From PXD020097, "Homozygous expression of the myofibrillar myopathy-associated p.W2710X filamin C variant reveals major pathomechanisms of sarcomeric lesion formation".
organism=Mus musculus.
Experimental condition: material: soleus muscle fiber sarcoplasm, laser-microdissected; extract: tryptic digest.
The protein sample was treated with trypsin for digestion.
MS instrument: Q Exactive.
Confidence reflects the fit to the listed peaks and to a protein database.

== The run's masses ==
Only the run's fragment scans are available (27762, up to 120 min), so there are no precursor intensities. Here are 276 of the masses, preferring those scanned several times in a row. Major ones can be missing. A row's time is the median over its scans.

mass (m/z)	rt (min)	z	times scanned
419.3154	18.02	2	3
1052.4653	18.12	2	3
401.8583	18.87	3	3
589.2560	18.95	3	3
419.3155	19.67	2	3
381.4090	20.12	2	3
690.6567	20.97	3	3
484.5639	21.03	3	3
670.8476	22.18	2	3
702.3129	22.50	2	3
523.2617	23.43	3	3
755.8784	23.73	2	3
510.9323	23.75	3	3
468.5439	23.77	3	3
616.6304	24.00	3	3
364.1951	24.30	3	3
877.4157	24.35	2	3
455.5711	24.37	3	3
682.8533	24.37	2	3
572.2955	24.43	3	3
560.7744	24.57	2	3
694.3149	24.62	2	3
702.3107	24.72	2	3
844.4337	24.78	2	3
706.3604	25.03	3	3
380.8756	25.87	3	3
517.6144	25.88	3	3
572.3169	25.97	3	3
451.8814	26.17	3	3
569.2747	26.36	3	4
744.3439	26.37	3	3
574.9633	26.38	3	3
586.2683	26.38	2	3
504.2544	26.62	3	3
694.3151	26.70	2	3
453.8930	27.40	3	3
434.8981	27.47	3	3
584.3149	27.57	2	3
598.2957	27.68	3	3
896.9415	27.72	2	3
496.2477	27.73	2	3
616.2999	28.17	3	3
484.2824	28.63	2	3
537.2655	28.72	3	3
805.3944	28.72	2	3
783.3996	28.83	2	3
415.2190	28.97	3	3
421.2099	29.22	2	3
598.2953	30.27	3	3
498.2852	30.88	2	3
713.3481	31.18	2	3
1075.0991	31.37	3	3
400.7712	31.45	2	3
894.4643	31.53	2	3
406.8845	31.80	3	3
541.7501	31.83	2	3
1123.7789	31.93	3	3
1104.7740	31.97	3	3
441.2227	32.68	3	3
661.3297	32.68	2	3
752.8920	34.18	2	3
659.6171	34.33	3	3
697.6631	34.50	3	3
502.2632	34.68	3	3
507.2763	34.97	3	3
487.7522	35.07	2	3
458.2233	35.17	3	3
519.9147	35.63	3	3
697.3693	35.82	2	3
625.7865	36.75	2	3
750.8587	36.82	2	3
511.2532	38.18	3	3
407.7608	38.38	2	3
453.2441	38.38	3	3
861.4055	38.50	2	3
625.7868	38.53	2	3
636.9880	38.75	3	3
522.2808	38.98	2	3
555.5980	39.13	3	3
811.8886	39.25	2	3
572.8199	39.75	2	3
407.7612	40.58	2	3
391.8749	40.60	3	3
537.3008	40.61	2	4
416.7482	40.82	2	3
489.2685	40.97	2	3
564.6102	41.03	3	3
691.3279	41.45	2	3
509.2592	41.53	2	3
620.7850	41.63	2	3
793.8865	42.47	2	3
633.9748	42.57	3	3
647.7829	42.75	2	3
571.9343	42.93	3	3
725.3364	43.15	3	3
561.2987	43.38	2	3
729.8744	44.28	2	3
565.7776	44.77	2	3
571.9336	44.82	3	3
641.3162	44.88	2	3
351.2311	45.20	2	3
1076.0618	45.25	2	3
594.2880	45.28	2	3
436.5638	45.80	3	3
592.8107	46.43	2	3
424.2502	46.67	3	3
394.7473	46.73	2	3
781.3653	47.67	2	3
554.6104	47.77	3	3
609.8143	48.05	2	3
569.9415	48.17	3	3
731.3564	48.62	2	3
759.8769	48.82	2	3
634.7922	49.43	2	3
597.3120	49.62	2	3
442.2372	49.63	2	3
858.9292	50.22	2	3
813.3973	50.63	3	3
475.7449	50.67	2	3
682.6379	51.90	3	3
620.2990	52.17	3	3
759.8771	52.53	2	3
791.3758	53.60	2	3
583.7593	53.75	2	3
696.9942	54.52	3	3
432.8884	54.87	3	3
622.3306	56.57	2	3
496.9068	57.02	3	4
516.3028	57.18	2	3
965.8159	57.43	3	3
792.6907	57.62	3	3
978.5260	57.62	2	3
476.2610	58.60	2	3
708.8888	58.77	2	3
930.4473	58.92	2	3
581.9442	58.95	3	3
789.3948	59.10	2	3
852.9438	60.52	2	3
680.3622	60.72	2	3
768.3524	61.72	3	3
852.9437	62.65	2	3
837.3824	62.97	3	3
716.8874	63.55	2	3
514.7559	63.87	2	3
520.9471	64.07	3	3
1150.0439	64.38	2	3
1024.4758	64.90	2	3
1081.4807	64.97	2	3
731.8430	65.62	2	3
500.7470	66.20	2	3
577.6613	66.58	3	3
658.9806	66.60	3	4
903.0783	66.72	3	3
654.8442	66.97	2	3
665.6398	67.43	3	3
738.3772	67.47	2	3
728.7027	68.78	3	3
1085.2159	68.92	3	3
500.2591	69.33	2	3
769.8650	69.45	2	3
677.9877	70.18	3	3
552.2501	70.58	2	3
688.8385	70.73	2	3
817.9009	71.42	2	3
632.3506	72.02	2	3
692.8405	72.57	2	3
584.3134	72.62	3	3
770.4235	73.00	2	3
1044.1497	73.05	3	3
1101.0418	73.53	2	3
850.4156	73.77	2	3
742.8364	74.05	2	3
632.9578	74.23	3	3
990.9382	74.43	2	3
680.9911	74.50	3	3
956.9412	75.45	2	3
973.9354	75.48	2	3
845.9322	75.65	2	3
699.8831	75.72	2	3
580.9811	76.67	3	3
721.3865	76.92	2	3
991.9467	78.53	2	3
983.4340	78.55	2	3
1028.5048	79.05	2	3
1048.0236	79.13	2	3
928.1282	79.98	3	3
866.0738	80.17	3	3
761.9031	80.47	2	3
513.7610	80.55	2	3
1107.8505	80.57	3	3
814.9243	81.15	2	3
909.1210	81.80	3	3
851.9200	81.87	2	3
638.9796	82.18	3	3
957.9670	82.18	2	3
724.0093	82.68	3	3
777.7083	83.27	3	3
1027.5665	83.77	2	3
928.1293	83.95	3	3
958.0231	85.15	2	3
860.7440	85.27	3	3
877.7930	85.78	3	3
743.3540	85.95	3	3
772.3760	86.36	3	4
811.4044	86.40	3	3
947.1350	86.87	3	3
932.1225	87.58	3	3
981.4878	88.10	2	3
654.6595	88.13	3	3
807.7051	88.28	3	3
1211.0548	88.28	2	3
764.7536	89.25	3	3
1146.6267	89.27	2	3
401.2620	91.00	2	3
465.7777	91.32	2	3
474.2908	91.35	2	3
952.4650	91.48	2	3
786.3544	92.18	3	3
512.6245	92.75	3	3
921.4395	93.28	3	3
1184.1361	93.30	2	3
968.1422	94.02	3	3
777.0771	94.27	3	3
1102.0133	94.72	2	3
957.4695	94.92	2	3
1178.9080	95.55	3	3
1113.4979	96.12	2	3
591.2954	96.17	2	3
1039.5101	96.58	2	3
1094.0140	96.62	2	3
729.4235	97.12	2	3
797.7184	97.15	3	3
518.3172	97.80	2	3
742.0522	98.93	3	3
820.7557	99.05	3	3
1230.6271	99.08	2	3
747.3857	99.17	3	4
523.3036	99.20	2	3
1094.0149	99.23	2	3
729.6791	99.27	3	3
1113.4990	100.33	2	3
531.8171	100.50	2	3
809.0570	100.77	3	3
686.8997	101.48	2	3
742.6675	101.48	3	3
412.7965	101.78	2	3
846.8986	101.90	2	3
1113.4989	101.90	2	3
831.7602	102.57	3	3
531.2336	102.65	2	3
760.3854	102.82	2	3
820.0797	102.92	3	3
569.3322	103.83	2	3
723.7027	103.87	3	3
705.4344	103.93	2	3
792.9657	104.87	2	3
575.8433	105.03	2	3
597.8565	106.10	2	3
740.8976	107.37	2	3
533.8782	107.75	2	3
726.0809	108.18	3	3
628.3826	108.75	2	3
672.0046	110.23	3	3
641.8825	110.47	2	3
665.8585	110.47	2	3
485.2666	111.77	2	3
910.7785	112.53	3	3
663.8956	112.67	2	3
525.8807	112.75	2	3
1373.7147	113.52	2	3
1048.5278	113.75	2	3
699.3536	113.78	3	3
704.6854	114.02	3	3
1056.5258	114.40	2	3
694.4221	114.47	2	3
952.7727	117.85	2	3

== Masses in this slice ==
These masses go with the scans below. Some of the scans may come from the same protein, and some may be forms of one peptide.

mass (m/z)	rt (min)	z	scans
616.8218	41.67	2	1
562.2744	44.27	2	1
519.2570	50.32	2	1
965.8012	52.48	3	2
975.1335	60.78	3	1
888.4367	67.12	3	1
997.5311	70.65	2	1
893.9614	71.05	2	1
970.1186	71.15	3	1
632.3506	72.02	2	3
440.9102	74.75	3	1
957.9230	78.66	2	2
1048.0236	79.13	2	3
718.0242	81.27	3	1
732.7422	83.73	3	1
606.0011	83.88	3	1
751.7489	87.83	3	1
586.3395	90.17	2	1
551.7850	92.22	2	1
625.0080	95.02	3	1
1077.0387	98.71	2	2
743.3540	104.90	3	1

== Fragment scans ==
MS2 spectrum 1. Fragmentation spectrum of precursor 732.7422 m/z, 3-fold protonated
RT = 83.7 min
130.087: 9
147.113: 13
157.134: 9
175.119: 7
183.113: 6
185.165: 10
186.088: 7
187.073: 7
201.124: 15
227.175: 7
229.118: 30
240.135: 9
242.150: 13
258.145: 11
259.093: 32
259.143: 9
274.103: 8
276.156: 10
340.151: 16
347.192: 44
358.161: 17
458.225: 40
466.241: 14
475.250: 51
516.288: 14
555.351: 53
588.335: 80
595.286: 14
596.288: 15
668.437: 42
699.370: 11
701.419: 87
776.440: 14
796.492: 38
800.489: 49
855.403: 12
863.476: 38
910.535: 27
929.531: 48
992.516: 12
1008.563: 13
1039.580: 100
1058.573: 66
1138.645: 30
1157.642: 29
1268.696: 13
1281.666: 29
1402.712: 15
Fragment assignments: 130.087 y1-17; 147.113 y1; 186.088 QG internal; 187.073 GE internal; 201.124 EV-28 internal; 227.175 LL internal; 229.118 EV internal; 242.150 LQ internal; 258.145 y2-18; 259.093 EE internal; 276.156 y2; 340.151 EVE-18 internal; 347.192 y3; 358.161 EVE internal; 458.225 y4-17; 475.250 y4; 555.351 b5; 588.335 y5; 668.437 b6; 701.419 y6; 796.492 b7; 800.489 y7; 910.535 b9; 929.531 y8; 1039.580 b10; 1058.573 y9; 1138.645 b11; 1157.642 y10
Possible peptides: {"KLEALLQGGEVEEVILQAEK": "99%"}
From: NADH dehydrogenase [ubiquinone] 1 alpha subcomplex subunit 5 (Ndufa5, Q9CPP6)

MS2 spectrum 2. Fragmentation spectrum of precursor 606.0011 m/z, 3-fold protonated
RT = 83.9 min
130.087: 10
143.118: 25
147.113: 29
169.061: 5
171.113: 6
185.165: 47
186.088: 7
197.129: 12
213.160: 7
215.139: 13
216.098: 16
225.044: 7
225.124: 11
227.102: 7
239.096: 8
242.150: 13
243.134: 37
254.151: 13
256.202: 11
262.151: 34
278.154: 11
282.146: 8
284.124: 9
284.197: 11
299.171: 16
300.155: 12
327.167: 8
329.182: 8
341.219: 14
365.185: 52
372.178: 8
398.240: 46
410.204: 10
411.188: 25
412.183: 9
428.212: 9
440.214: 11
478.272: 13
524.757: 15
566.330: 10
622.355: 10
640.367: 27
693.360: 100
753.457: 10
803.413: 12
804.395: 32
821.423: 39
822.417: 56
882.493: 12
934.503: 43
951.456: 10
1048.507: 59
Fragment assignments: 130.087 y1-17; 143.118 GL-28 internal; 147.113 y1; 171.113 GL internal; 185.165 a2; 186.088 QG internal; 213.160 b2; 215.139 LE-28 internal; 216.098 QS internal; 225.124 LE-18 internal; 242.150 LQ internal; 243.134 LE internal; 278.154 y2; 282.146 GLE-18 internal; 299.171 LQG internal; 300.155 GLE internal; 329.182 LQS internal; 341.219 b3; 365.185 y3; 372.178 EIE internal; 398.240 b4; 428.212 QGLE internal; 478.272 y4; 622.355 b6-18; 640.367 b6; 693.360 y6; 753.457 b7; 803.413 y7-18; 804.395 y7-17; 821.423 y7; 882.493 b8; 934.503 y8
Possible peptides: {"VLQGLEIELQSQLSMK": "99%"}
From: Keratin, type I cytoskeletal 16 (KRT16, P08779, Homo sapiens) (or a close relative), a common contaminant

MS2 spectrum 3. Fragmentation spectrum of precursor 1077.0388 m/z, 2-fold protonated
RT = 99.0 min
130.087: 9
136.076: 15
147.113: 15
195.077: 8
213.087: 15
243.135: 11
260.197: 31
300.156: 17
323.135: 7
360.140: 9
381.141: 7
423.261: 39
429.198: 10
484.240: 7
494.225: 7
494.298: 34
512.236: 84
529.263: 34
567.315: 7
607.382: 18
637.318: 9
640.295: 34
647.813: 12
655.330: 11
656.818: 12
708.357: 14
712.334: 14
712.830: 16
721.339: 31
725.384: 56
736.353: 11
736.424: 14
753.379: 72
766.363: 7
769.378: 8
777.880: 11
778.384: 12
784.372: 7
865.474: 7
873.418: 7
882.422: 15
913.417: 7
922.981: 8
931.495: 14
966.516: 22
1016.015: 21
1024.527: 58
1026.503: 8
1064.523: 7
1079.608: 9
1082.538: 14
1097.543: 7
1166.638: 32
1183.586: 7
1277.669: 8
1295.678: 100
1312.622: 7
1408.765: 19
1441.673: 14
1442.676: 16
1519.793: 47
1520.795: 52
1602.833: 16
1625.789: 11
Fragment assignments: none
Possible peptides: unknown

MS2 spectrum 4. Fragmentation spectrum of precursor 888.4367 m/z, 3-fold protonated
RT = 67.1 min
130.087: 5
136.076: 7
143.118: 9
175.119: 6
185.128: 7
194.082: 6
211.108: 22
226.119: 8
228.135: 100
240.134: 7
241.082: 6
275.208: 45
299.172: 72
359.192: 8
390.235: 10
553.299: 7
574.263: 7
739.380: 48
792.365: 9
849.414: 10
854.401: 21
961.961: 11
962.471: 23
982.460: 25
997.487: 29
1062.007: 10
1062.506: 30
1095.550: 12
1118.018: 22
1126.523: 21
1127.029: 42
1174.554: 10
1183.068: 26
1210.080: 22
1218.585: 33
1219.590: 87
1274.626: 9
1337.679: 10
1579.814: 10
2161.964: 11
Fragment assignments: 130.087 y1-17; 136.076 imm. Y; 185.128 AL internal; 211.108 b2-17; 228.135 b2; 275.208 y2; 299.172 b3; 390.235 y3; 553.299 y4; 739.380 y5; 854.401 y6; 961.961 y15(2+); 962.471 y15(2+) M+1; 982.460 y7; 997.487 y16(2+); 1062.007 y17(2+); 1095.550 y8; 1118.018 y18-17(2+); 1126.523 y18(2+); 1127.029 y18(2+) M+1; 1174.554 y19-17(2+); 1183.068 y19(2+); 1210.080 y20-17(2+); 1218.585 y20(2+); 1337.679 y10; 1579.814 y12
Possible peptides: {"VQALEEANNDLENKIQDWYDKK": "99%"}
From: Keratin, type I cytoskeletal 9 (KRT9, P35527, Homo sapiens) (or a close relative), a common contaminant

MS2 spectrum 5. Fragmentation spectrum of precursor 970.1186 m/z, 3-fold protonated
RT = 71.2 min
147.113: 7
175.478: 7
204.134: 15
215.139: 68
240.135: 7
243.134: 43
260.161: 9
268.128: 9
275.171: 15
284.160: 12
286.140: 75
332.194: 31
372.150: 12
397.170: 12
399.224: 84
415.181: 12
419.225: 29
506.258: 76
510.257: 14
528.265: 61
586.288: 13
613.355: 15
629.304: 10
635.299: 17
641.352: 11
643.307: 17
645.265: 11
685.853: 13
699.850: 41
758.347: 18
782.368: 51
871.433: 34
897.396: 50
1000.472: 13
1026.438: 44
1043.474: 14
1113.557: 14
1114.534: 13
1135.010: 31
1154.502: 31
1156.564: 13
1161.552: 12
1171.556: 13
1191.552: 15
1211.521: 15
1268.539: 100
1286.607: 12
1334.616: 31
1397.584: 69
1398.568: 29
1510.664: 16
Fragment assignments: 147.113 y1; 204.134 y2; 215.139 a2; 243.134 b2; 268.128 EK[+27.9949]-18 internal; 275.171 y3; 286.140 EK[+27.9949] internal; 332.194 y4; 372.150 EGGQ internal; 397.170 EK[+27.9949]E-18 internal; 399.224 b3; 415.181 EK[+27.9949]E internal; 419.225 y5; 506.258 y6; 510.257 b4-18; 528.265 b4; 586.288 b9(2+); 613.355 a5; 635.299 y7; 641.352 b5; 643.307 b10(2+); 699.850 b11(2+); 782.368 y8; 871.433 b7; 897.396 y9; 1026.438 y10; 1154.502 y11; 1171.556 b9; 1211.521 y12; 1268.539 y13; 1397.584 y14; 1510.664 y15
Possible peptides: {"LEK[+27.9949]EIETYHNLLEGGQEDFESSGAGK": "70%", "[+27.9949]-LEKEIETYHNLLEGGQEDFESSGAGK": "20%"}
The peaks do not settle the modification site.
From: Keratin, type I cytoskeletal 9 (KRT9, P35527, Homo sapiens) (or a close relative), a common contaminant

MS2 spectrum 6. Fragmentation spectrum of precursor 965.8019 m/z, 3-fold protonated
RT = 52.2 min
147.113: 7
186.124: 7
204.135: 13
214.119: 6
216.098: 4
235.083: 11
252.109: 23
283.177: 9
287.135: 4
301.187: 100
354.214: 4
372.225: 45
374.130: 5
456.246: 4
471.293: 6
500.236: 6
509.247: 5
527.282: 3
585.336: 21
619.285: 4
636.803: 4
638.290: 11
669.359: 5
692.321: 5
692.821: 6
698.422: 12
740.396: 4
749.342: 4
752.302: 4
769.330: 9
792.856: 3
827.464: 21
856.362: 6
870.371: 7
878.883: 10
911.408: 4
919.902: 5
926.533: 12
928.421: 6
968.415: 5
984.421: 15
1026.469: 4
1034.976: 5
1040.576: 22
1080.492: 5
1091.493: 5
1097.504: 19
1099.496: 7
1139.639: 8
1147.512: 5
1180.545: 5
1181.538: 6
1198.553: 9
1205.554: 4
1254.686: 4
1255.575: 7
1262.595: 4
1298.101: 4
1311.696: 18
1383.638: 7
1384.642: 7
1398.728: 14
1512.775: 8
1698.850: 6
Fragment assignments: 147.113 y1; 186.124 y2-18; 204.135 y2; 214.119 VN internal; 216.098 SQ internal; 235.083 b2-17; 252.109 b2; 283.177 y3-18; 287.135 TGQ internal; 301.187 y3; 354.214 y4-18; 372.225 y4; 374.130 NSGD internal; 456.246 NVEI internal; 471.293 y5; 509.247 b4; 585.336 y6; 619.285 b11-18(2+); 638.290 b5; 692.321 b12(2+); 692.821 b12(2+) M+1; 698.422 y7; 749.342 b13(2+); 752.302 b6-17; 769.330 b6; 792.856 b14(2+); 827.464 y8; 856.362 b7; 870.371 b16-17(2+); 878.883 b16(2+); 919.902 b17-17(2+); 926.533 y9; 928.421 b17(2+); 984.421 b8; 1026.469 b19-17(2+); 1034.976 b19(2+); 1040.576 y10; 1097.504 b9; 1099.496 b20(2+); 1139.639 y11; 1147.512 b21-17(2+); 1180.545 b10-18; 1181.538 b10-17; 1198.553 b10; 1255.575 b11; 1262.595 b23(2+); 1298.101 b24(2+); 1311.696 y13; 1383.638 b12; 1384.642 b12 M+1; 1398.728 y14; 1512.775 y15
Possible peptides: {"NHKEEMSQLTGQNSGDVNVEINVAPGK": "99%"}
From: Keratin, type I cytoskeletal 9 (KRT9, P35527, Homo sapiens) (or a close relative), a common contaminant

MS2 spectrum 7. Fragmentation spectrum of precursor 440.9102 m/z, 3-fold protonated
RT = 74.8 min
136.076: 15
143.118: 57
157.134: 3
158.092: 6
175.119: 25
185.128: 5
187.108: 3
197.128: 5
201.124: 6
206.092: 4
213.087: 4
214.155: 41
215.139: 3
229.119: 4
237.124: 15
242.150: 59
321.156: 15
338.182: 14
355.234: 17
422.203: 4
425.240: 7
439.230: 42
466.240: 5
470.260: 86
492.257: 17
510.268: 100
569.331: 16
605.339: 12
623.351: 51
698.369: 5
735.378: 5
Fragment assignments: 136.076 imm. Y; 143.118 a1; 157.134 AL-28 internal; 158.092 y1-17; 175.119 y1; 185.128 AL internal; 201.124 LD-28 internal; 214.155 a2; 229.119 LD internal; 242.150 b2; 321.156 y2-17; 338.182 y2; 355.234 b3; 422.203 y3-17; 439.230 y3; 470.260 b4; 492.257 y4-18; 510.268 y4; 569.331 b5; 605.339 y5-18; 623.351 y5; 698.369 b6
Possible peptides: {"[+57.0215]-LALDVEIATYR": "75%"}
From: Keratin, type II cytoskeletal 2 epidermal (KRT2, P35908, Homo sapiens) (or a close relative), a common contaminant, if the peptide is right

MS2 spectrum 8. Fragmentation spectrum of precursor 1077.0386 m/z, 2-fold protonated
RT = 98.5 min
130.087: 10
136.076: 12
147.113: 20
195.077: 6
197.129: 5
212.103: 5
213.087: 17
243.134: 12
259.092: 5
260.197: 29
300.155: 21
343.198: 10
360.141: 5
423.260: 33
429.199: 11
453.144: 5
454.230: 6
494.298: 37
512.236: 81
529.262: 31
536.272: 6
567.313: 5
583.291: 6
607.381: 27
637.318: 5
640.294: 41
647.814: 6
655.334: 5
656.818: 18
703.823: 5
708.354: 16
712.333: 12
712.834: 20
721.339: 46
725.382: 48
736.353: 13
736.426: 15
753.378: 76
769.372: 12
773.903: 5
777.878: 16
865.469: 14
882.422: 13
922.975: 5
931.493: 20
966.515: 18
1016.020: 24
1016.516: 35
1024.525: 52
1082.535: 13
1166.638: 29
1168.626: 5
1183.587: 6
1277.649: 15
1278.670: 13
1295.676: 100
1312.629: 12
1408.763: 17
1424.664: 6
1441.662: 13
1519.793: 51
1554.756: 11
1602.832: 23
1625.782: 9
Fragment assignments: none
Possible peptides: no reliable match

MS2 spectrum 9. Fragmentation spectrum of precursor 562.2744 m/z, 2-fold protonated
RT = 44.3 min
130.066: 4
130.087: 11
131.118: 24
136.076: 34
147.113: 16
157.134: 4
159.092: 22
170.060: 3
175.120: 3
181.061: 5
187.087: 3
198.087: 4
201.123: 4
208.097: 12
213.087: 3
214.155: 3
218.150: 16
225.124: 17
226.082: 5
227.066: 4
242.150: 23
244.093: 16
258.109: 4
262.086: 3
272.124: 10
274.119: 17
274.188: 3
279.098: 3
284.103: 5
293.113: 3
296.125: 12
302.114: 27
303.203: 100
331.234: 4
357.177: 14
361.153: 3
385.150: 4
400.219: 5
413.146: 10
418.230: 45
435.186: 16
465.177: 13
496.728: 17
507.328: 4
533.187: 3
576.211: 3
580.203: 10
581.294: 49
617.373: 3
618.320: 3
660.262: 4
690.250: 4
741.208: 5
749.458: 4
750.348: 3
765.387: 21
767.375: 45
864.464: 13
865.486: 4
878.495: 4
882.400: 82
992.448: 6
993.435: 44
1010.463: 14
Fragment assignments: 130.087 y1-17; 136.076 imm. Y; 147.113 y1; 159.092 imm. W; 214.155 a2; 225.124 b2-17; 242.150 b2; 244.093 QD internal; 272.124 DK[+27.9949] internal; 274.119 DW-28 internal; 279.098 YD internal; 302.114 DW internal; 303.203 y2; 357.177 b3; 400.219 y3-18; 418.230 y3; 435.186 YDK[+27.9949] internal; 465.177 DWY internal; 496.728 y7-18(2+); 580.203 DWYD internal; 581.294 y4; 750.348 y5-17; 767.375 y5; 882.400 y6; 992.448 y7-18; 993.435 y7-17; 1010.463 y7
Possible peptides: {"IQDWYDK[+27.9949]K": "90%"}
From: Keratin, type I cytoskeletal 9 (KRT9, P35527, Homo sapiens) (or a close relative), a common contaminant

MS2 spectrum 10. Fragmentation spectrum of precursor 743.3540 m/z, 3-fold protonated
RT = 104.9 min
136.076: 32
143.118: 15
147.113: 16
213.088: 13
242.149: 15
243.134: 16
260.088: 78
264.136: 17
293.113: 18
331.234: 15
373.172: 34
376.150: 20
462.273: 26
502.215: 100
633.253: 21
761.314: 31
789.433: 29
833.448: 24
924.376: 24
Fragment assignments: 136.076 imm. Y; 147.113 y1; 242.149 LQ internal; 243.134 LE internal; 260.088 b2; 293.113 YE internal; 331.234 y3; 373.172 b3; 462.273 y4; 502.215 b4; 633.253 b5; 761.314 b6; 833.448 y7; 924.376 b7
Possible peptides: {"[+57.0215]-SDLEMQYETLQEELMALK": "75%"}
From: Keratin, type I cytoskeletal 9 (KRT9, P35527, Homo sapiens) (or a close relative), a common contaminant, if the peptide is right

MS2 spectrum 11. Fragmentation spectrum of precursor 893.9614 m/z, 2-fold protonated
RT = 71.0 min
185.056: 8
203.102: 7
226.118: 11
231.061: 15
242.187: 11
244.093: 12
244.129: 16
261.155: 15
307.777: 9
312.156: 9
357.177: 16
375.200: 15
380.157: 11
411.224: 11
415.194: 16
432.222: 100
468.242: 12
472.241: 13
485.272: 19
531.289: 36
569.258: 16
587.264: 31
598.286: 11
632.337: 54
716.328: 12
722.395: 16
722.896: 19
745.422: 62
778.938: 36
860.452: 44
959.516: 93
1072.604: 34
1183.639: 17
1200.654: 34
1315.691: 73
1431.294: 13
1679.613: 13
Fragment assignments: 231.061 b2; 242.187 LK internal; 244.093 DQ internal; 244.129 y2-17; 261.155 y2; 357.177 DQI internal; 375.200 y3; 415.194 y4-17; 432.222 y4; 472.241 b4; 485.272 LKDQ internal; 531.289 y5; 569.258 b5-18; 587.264 b5; 632.337 y6; 722.395 y13(2+); 722.896 y13(2+) M+1; 745.422 y7; 778.938 y14(2+); 860.452 y8; 959.516 y9; 1072.604 y10; 1183.639 y11-17; 1200.654 y11; 1315.691 y12
Possible peptides: {"DDLKDQIVDLTVGNNK": "99%"}
From: Keratin, type I cytoskeletal 9 (KRT9, P35527, Homo sapiens) (or a close relative), a common contaminant

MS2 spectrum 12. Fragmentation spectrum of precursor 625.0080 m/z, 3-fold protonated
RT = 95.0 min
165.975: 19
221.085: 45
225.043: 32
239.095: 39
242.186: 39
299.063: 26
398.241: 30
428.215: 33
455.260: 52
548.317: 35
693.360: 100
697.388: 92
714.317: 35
Fragment assignments: 242.186 a2; 398.241 b3; 428.215 QGLE internal; 455.260 b4; 693.360 y6; 697.388 b6
Possible peptides: {"[+57.0215]-VLQGLEIELQSQLSMK": "40%"}
From: Keratin, type I cytoskeletal 16 (KRT16, P08779, Homo sapiens) (or a close relative), a common contaminant, if the peptide is right

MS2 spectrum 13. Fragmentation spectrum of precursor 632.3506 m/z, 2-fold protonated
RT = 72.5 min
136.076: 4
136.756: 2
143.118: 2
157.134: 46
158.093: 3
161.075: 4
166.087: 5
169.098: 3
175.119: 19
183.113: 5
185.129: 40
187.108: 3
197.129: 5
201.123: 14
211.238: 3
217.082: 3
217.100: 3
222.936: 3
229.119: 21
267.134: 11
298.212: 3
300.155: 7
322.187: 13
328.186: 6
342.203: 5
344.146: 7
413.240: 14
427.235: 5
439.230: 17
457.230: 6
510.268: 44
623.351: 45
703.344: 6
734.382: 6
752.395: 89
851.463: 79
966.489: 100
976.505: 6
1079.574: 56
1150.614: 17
Fragment assignments: 136.076 imm. Y; 157.134 a2; 158.093 y1-17; 175.119 y1; 185.129 b2; 201.123 LD-28 internal; 229.119 LD internal; 298.212 b3; 300.155 ALD internal; 328.186 LDV internal; 342.203 VEI internal; 344.146 DVE internal; 413.240 b4; 439.230 y3; 457.230 LDVE internal; 510.268 y4; 623.351 y5; 734.382 y6-18; 752.395 y6; 851.463 y7; 966.489 y8; 1079.574 y9; 1150.614 y10
Possible peptides: {"LALDVEIATYR": "99%"}
From: Keratin, type II cytoskeletal 2 epidermal (KRT2, P35908, Homo sapiens) (or a close relative), a common contaminant

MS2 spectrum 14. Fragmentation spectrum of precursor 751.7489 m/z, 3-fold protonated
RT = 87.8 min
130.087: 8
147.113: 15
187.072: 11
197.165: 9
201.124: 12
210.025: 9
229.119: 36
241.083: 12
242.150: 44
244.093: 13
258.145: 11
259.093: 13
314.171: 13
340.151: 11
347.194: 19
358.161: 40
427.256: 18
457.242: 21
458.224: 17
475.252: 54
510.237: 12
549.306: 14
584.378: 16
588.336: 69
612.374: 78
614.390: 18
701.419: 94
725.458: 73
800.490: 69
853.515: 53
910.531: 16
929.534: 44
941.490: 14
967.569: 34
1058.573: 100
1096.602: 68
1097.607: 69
Relative to scan 1, the neutral mass is about 57.02 Da heavier. Recurring here: that scan's y1, y3, y4, y5, y6, y7, y8 and y9. Shifted by that mass: scan 1's b5 to 612.374, b6 to 725.458, b7 to 853.515, b9 to 967.569, b10 to 1096.602.
Fragment assignments: 130.087 y1-17; 147.113 y1; 187.072 GE internal; 201.124 EV-28 internal; 229.119 EV internal; 241.083 EE-18 internal; 242.150 LQ internal; 244.093 GGE internal; 258.145 y2-18; 259.093 EE internal; 314.171 LEA internal; 340.151 EVE-18 internal; 347.194 y3; 358.161 EVE internal; 427.256 b7(2+); 457.242 y4-18; 458.224 y4-17; 475.252 y4; 584.378 a5; 588.336 y5; 612.374 b5; 701.419 y6; 725.458 b6; 800.490 y7; 853.515 b7; 910.531 b8; 929.534 y8; 967.569 b9; 1058.573 y9; 1096.602 b10; 1097.607 b10 M+1
Possible peptides: {"[+57.0215]-KLEALLQGGEVEEVILQAEK": "65%"}
From: NADH dehydrogenase [ubiquinone] 1 alpha subcomplex subunit 5 (Ndufa5, Q9CPP6), if the peptide is right

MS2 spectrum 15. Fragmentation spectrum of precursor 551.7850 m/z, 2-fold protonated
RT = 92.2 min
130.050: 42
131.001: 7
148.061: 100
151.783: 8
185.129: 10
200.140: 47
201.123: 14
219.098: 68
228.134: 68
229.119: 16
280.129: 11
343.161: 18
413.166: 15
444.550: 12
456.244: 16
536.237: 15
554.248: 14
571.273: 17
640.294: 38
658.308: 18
Fragment assignments: 130.050 y1-18; 148.061 y1; 185.129 IA internal; 200.140 a2; 201.123 SI internal; 219.098 y2; 228.134 b2; 229.119 LD internal; 343.161 b3; 456.244 b4; 554.248 b5-17; 571.273 b5; 640.294 b6-18; 658.308 b6
Possible peptides: {"NLDLDSIIAE": "99%"}
From: Keratin, type II cytoskeletal 2 epidermal (KRT2, P35908, Homo sapiens) (or a close relative), a common contaminant

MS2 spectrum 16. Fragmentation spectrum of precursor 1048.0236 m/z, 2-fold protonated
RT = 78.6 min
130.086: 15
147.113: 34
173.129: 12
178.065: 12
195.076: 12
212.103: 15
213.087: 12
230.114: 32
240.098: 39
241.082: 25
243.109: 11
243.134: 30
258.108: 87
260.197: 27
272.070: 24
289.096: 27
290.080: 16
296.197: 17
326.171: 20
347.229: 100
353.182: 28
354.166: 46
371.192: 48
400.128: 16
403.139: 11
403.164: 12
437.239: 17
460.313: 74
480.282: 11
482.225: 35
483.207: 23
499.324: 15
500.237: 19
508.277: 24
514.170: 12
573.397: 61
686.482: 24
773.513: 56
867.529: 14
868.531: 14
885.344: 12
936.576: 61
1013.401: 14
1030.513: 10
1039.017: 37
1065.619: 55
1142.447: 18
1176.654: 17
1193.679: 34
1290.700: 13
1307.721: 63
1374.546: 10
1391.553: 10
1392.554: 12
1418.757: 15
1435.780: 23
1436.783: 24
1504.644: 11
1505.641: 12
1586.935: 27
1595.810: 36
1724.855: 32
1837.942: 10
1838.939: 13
Fragment assignments: 130.086 y1-17; 147.113 y1; 230.114 a2; 240.098 b2-18; 241.082 b2-17; 243.109 QN internal; 243.134 EI internal; 258.108 b2; 260.197 y2; 272.070 EC[+57.0215]-18 internal; 289.096 C[+57.0215]Q internal; 290.080 EC[+57.0215] internal; 347.229 y3; 353.182 b3-18; 354.166 b3-17; 371.192 b3; 403.139 C[+57.0215]QN internal; 403.164 IEC[+57.0215] internal; 460.313 y4; 482.225 b4-18; 483.207 b4-17; 500.237 b4; 573.397 y5; 686.482 y6; 773.513 y7; 885.344 b7-17; 936.576 y8; 1013.401 b8-17; 1039.017 parent-18(2+); 1065.619 y9; 1142.447 b9-17; 1176.654 y10-17; 1193.679 y10; 1290.700 y11-17; 1307.721 y11; 1391.553 b11-18; 1392.554 b11-18 M+1; 1418.757 y12-17; 1435.780 y12; 1436.783 y12 M+1; 1504.644 b12-18; 1505.641 b12-18 M+1; 1595.810 y13; 1724.855 y14; 1837.942 y15; 1838.939 y15 M+1
Possible peptides: {"QEIEC[+57.0215]QNQEYSLLLSIK": "99%"}
From: Keratin, type I cytoskeletal 9 (KRT9, P35527, Homo sapiens) (or a close relative), a common contaminant

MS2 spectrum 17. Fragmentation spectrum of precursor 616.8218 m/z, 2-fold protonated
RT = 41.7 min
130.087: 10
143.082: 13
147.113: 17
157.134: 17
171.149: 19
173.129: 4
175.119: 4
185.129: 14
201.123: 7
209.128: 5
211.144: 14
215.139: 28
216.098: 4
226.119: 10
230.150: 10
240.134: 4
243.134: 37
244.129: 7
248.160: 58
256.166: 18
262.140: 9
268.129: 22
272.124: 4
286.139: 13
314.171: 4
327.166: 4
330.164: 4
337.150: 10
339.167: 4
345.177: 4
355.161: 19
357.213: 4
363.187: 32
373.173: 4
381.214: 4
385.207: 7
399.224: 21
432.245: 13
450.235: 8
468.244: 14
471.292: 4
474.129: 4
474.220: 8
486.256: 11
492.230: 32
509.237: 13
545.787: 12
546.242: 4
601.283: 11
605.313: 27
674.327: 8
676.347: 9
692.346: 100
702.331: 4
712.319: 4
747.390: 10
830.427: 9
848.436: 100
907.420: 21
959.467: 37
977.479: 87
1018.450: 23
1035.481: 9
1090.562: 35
Fragment assignments: 130.087 y1-17; 143.082 b2; 147.113 y1; 157.134 AL-28 internal; 173.129 SL-28 internal; 185.129 AL internal; 201.123 SL internal; 215.139 LE-28 internal; 226.119 K[+27.9949]S-18 internal; 230.150 y2-18; 243.134 LE internal; 244.129 K[+27.9949]S internal; 248.160 y2; 256.166 b3; 268.129 EK[+27.9949]-18 internal; 286.139 EK[+27.9949] internal; 314.171 ALE internal; 330.164 SLE internal; 345.177 y3-18; 355.161 EK[+27.9949]S-18 internal; 357.213 a4; 363.187 y3; 373.173 EK[+27.9949]S internal; 381.214 LEK[+27.9949]-18 internal; 385.207 b4; 399.224 LEK[+27.9949] internal; 474.220 y4-18; 486.256 LEK[+27.9949]S internal; 492.230 y4; 545.787 y9(2+); 605.313 y5; 692.346 y6; 830.427 y7-18; 848.436 y7; 959.467 y8-18; 977.479 y8; 1090.562 y9
Possible peptides: {"AALEK[+27.9949]SLEDTK": "90%"}
From: Keratin, type I cytoskeletal 9 (KRT9, P35527, Homo sapiens) (or a close relative), a common contaminant

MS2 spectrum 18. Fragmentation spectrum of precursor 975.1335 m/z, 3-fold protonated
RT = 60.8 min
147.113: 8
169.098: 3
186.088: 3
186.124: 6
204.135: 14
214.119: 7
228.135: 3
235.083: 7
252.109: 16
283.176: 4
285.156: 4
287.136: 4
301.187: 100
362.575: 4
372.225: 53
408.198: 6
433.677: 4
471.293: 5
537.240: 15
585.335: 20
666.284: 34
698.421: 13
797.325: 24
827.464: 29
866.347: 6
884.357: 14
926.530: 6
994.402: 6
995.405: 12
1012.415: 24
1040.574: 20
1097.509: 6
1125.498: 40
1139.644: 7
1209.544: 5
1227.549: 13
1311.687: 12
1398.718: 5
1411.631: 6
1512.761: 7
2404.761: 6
Compared with scan 6, this peptide measures about 27.99 Da heavier. Recurring here: scan 6's y7, y8, y9, y10, y11, y13, y14 and y15. Shifted by that mass: that scan's b4 to 537.240, b5 to 666.284, b6 to 797.325, b7 to 884.357, b8 to 1012.415.
Fragment assignments: 147.113 y1; 169.098 AP internal; 186.088 GQ internal; 186.124 y2-18; 204.135 y2; 214.119 VN internal; 228.135 IN internal; 235.083 b2-17; 252.109 b2; 283.176 y3-18; 285.156 NVA internal; 287.136 TGQ internal; 301.187 y3; 372.225 y4; 408.198 b3; 433.677 b7-18(2+); 471.293 y5; 537.240 b4; 585.335 y6; 666.284 b5; 698.421 y7; 797.325 b6; 827.464 y8; 866.347 b7-18; 884.357 b7; 926.530 y9; 994.402 b8-18; 1012.415 b8; 1040.574 y10; 1097.509 a9; 1125.498 b9; 1139.644 y11; 1311.687 y13; 1398.718 y14; 1411.631 b12; 1512.761 y15
Possible peptides: {"NHK[+27.9949]EEMSQLTGQNSGDVNVEINVAPGK": "90%"}
From: Keratin, type I cytoskeletal 9 (KRT9, P35527, Homo sapiens) (or a close relative), a common contaminant

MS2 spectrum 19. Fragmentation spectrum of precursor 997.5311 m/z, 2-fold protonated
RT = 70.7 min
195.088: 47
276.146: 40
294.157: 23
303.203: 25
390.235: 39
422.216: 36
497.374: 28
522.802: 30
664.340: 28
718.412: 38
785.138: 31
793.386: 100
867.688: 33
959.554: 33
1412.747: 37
Fragment assignments: 195.088 b2; 276.146 b3-18; 294.157 b3; 303.203 y2; 390.235 y3; 422.216 b4; 664.340 b6; 718.412 y6; 793.386 b7; 959.554 y8
Possible peptides: {"HGVQELEIELQSQLSK[+27.9949]K": "90%"}
From: Keratin, type I cytoskeletal 9 (KRT9, P35527, Homo sapiens) (or a close relative), a common contaminant

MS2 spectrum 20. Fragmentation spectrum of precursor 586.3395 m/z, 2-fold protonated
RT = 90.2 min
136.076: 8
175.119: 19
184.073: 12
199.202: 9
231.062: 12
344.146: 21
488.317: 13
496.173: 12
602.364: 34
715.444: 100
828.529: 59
Fragment assignments: 175.119 y1; 231.062 b2; 344.146 b3; 488.317 y4; 602.364 y5; 715.444 y6; 828.529 y7
Possible peptides: {"DDLILNIISR": "99%"}
From: Transmembrane protein 126A (Tmem126a, Q9D8Y1)

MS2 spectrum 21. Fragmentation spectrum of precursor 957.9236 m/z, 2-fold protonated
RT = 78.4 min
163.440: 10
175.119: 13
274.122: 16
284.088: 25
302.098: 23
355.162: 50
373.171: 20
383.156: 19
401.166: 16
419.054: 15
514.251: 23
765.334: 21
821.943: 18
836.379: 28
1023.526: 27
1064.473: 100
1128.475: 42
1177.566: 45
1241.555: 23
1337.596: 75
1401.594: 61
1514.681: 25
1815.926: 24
Fragment assignments: 175.119 y1; 274.122 LC[+57.0215] internal; 284.088 b3-18; 302.098 b3; 373.171 a4; 383.156 b4-18; 401.166 b4; 514.251 b5; 765.334 y5; 836.379 y6; 1064.473 y8-64; 1128.475 y8; 1177.566 y9-64; 1241.555 y9; 1337.596 y10-64; 1401.594 y10; 1514.681 y11
Possible peptides: {"EGDVLC[+57.0215]IYEAEM[+15.9949]QWR": "98%"}
From: NADH dehydrogenase [ubiquinone] 1 beta subcomplex subunit 10 (Ndufb10, Q9DCS9)

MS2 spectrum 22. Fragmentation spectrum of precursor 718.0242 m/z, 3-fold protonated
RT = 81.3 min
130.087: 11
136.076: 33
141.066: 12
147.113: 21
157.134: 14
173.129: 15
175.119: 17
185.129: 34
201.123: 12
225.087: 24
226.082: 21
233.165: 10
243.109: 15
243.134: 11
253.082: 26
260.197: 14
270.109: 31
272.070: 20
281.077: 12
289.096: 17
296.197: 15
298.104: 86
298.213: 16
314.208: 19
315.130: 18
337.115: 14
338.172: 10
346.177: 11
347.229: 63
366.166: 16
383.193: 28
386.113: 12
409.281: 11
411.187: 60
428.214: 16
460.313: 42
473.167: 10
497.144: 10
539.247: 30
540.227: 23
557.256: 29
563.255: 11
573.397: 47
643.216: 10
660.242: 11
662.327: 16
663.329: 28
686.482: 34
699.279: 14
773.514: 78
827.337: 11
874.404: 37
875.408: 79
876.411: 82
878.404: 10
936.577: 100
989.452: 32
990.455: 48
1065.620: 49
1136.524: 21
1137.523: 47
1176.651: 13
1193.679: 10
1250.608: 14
Fragment assignments: 130.087 y1-17; 136.076 imm. Y; 147.113 y1; 173.129 SL-28 internal; 201.123 SL internal; 243.109 QN internal; 243.134 IE internal; 260.197 y2; 289.096 C[+57.0215]Q internal; 296.197 SLL-18 internal; 298.104 b2-17; 314.208 SLL internal; 315.130 b2; 347.229 y3; 411.187 b3-17; 428.214 b3; 460.313 y4; 539.247 b4-18; 540.227 b4-17; 557.256 b4; 573.397 y5; 686.482 y6; 699.279 b5-18; 773.514 y7; 827.337 b6-18; 936.577 y8; 1065.620 y9; 1176.651 y10-17; 1193.679 y10
Possible peptides: {"QE[+57.0215]IEC[+57.0215]QNQEYSLLLSIK": "40%", "[+57.0215]-QEIEC[+57.0215]QNQEYSLLLSIK": "20%"}
The peaks do not settle the modification site.
From: Keratin, type I cytoskeletal 9 (KRT9, P35527, Homo sapiens) (or a close relative), a common contaminant, if the peptide is right

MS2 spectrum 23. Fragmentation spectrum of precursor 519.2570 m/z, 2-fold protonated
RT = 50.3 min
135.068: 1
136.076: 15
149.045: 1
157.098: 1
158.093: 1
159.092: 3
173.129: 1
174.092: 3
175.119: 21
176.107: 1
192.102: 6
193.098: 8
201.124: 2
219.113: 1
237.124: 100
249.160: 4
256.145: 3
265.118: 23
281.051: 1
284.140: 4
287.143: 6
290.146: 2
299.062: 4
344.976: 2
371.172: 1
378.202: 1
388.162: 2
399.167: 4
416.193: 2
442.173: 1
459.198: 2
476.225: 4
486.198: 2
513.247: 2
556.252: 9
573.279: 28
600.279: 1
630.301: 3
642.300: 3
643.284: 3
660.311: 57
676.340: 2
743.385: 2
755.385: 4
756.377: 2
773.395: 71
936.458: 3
Fragment assignments: 136.076 imm. Y; 158.093 y1-17; 159.092 imm. W; 173.129 IS-28 internal; 175.119 y1; 201.124 IS internal; 237.124 a2; 256.145 PW-28 internal; 265.118 b2; 284.140 PW internal; 287.143 y4(2+); 290.146 y2; 371.172 SPW internal; 378.202 b3; 399.167 PWD internal; 459.198 y3-17; 476.225 y3; 486.198 SPWD internal; 556.252 y4-17; 573.279 y4; 642.300 y5-18; 643.284 y5-17; 660.311 y5; 755.385 y6-18; 773.395 y6; 936.458 y7
Possible peptides: {"TYISPWDR": "99%"}
From: Myozenin-1 (Myoz1, Q9JK37)

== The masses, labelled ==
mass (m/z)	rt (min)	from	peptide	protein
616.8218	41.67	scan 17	AALEK[+27.9949]SLEDTK	KRT9 of Homo sapiens (or a close relative), a contaminant
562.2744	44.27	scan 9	IQDWYDK[+27.9949]K	KRT9 of Homo sapiens (or a close relative), a contaminant
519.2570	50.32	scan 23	TYISPWDR	Myoz1
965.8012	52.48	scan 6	NHKEEMSQLTGQNSGDVNVEINVAPGK	KRT9 of Homo sapiens (or a close relative), a contaminant
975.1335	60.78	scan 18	NHK[+27.9949]EEMSQLTGQNSGDVNVEINVAPGK	KRT9 of Homo sapiens (or a close relative), a contaminant
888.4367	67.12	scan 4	VQALEEANNDLENKIQDWYDKK	KRT9 of Homo sapiens (or a close relative), a contaminant
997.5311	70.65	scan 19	HGVQELEIELQSQLSK[+27.9949]K	KRT9 of Homo sapiens (or a close relative), a contaminant
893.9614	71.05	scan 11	DDLKDQIVDLTVGNNK	KRT9 of Homo sapiens (or a close relative), a contaminant
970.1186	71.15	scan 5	LEK[+27.9949]EIETYHNLLEGGQEDFESSGAGK (site uncertain)	KRT9 of Homo sapiens (or a close relative), a contaminant
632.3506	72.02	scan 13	LALDVEIATYR	KRT2 of Homo sapiens (or a close relative), a contaminant
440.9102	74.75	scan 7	[+57.0215]-LALDVEIATYR (uncertain)	KRT2 of Homo sapiens (or a close relative), a contaminant, if the peptide is right
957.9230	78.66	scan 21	EGDVLC[+57.0215]IYEAEM[+15.9949]QWR	Ndufb10
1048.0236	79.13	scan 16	QEIEC[+57.0215]QNQEYSLLLSIK	KRT9 of Homo sapiens (or a close relative), a contaminant
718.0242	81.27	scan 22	QE[+57.0215]IEC[+57.0215]QNQEYSLLLSIK (only a guess)	KRT9 of Homo sapiens (or a close relative), a contaminant, if the peptide is right
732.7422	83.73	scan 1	KLEALLQGGEVEEVILQAEK	Ndufa5
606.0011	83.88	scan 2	VLQGLEIELQSQLSMK	KRT16 of Homo sapiens (or a close relative), a contaminant
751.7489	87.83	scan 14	[+57.0215]-KLEALLQGGEVEEVILQAEK (uncertain)	Ndufa5, if the peptide is right
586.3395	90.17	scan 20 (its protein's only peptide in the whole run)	DDLILNIISR	Tmem126a (rests on one peptide)
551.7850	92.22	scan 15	NLDLDSIIAE	KRT2 of Homo sapiens (or a close relative), a contaminant
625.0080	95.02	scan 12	[+57.0215]-VLQGLEIELQSQLSMK (only a guess)	KRT16 of Homo sapiens (or a close relative), a contaminant, if the peptide is right
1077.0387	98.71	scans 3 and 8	unknown	-
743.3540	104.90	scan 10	[+57.0215]-SDLEMQYETLQEELMALK (uncertain)	KRT9 of Homo sapiens (or a close relative), a contaminant, if the peptide is right

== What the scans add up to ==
- Scans 4, 5, 6, 9, 11, 16, 17, 18 and 19: 8 peptides of Keratin, type I cytoskeletal 9 (KRT9, P35527, Homo sapiens), a common contaminant. These scans cover residues 171-192, 209-224, 291-317, 375-402, 428-444 and 447-472 of its 623 residues. Scans 10 and 22 may belong here too.
- Scans 13 and 15: 2 peptides of Keratin, type II cytoskeletal 2 epidermal (KRT2, P35908, Homo sapiens), a common contaminant. These scans cover residues 342-351 and 471-481 of its 639 residues. Each could also come from a close relative. Scan 7 may belong here too.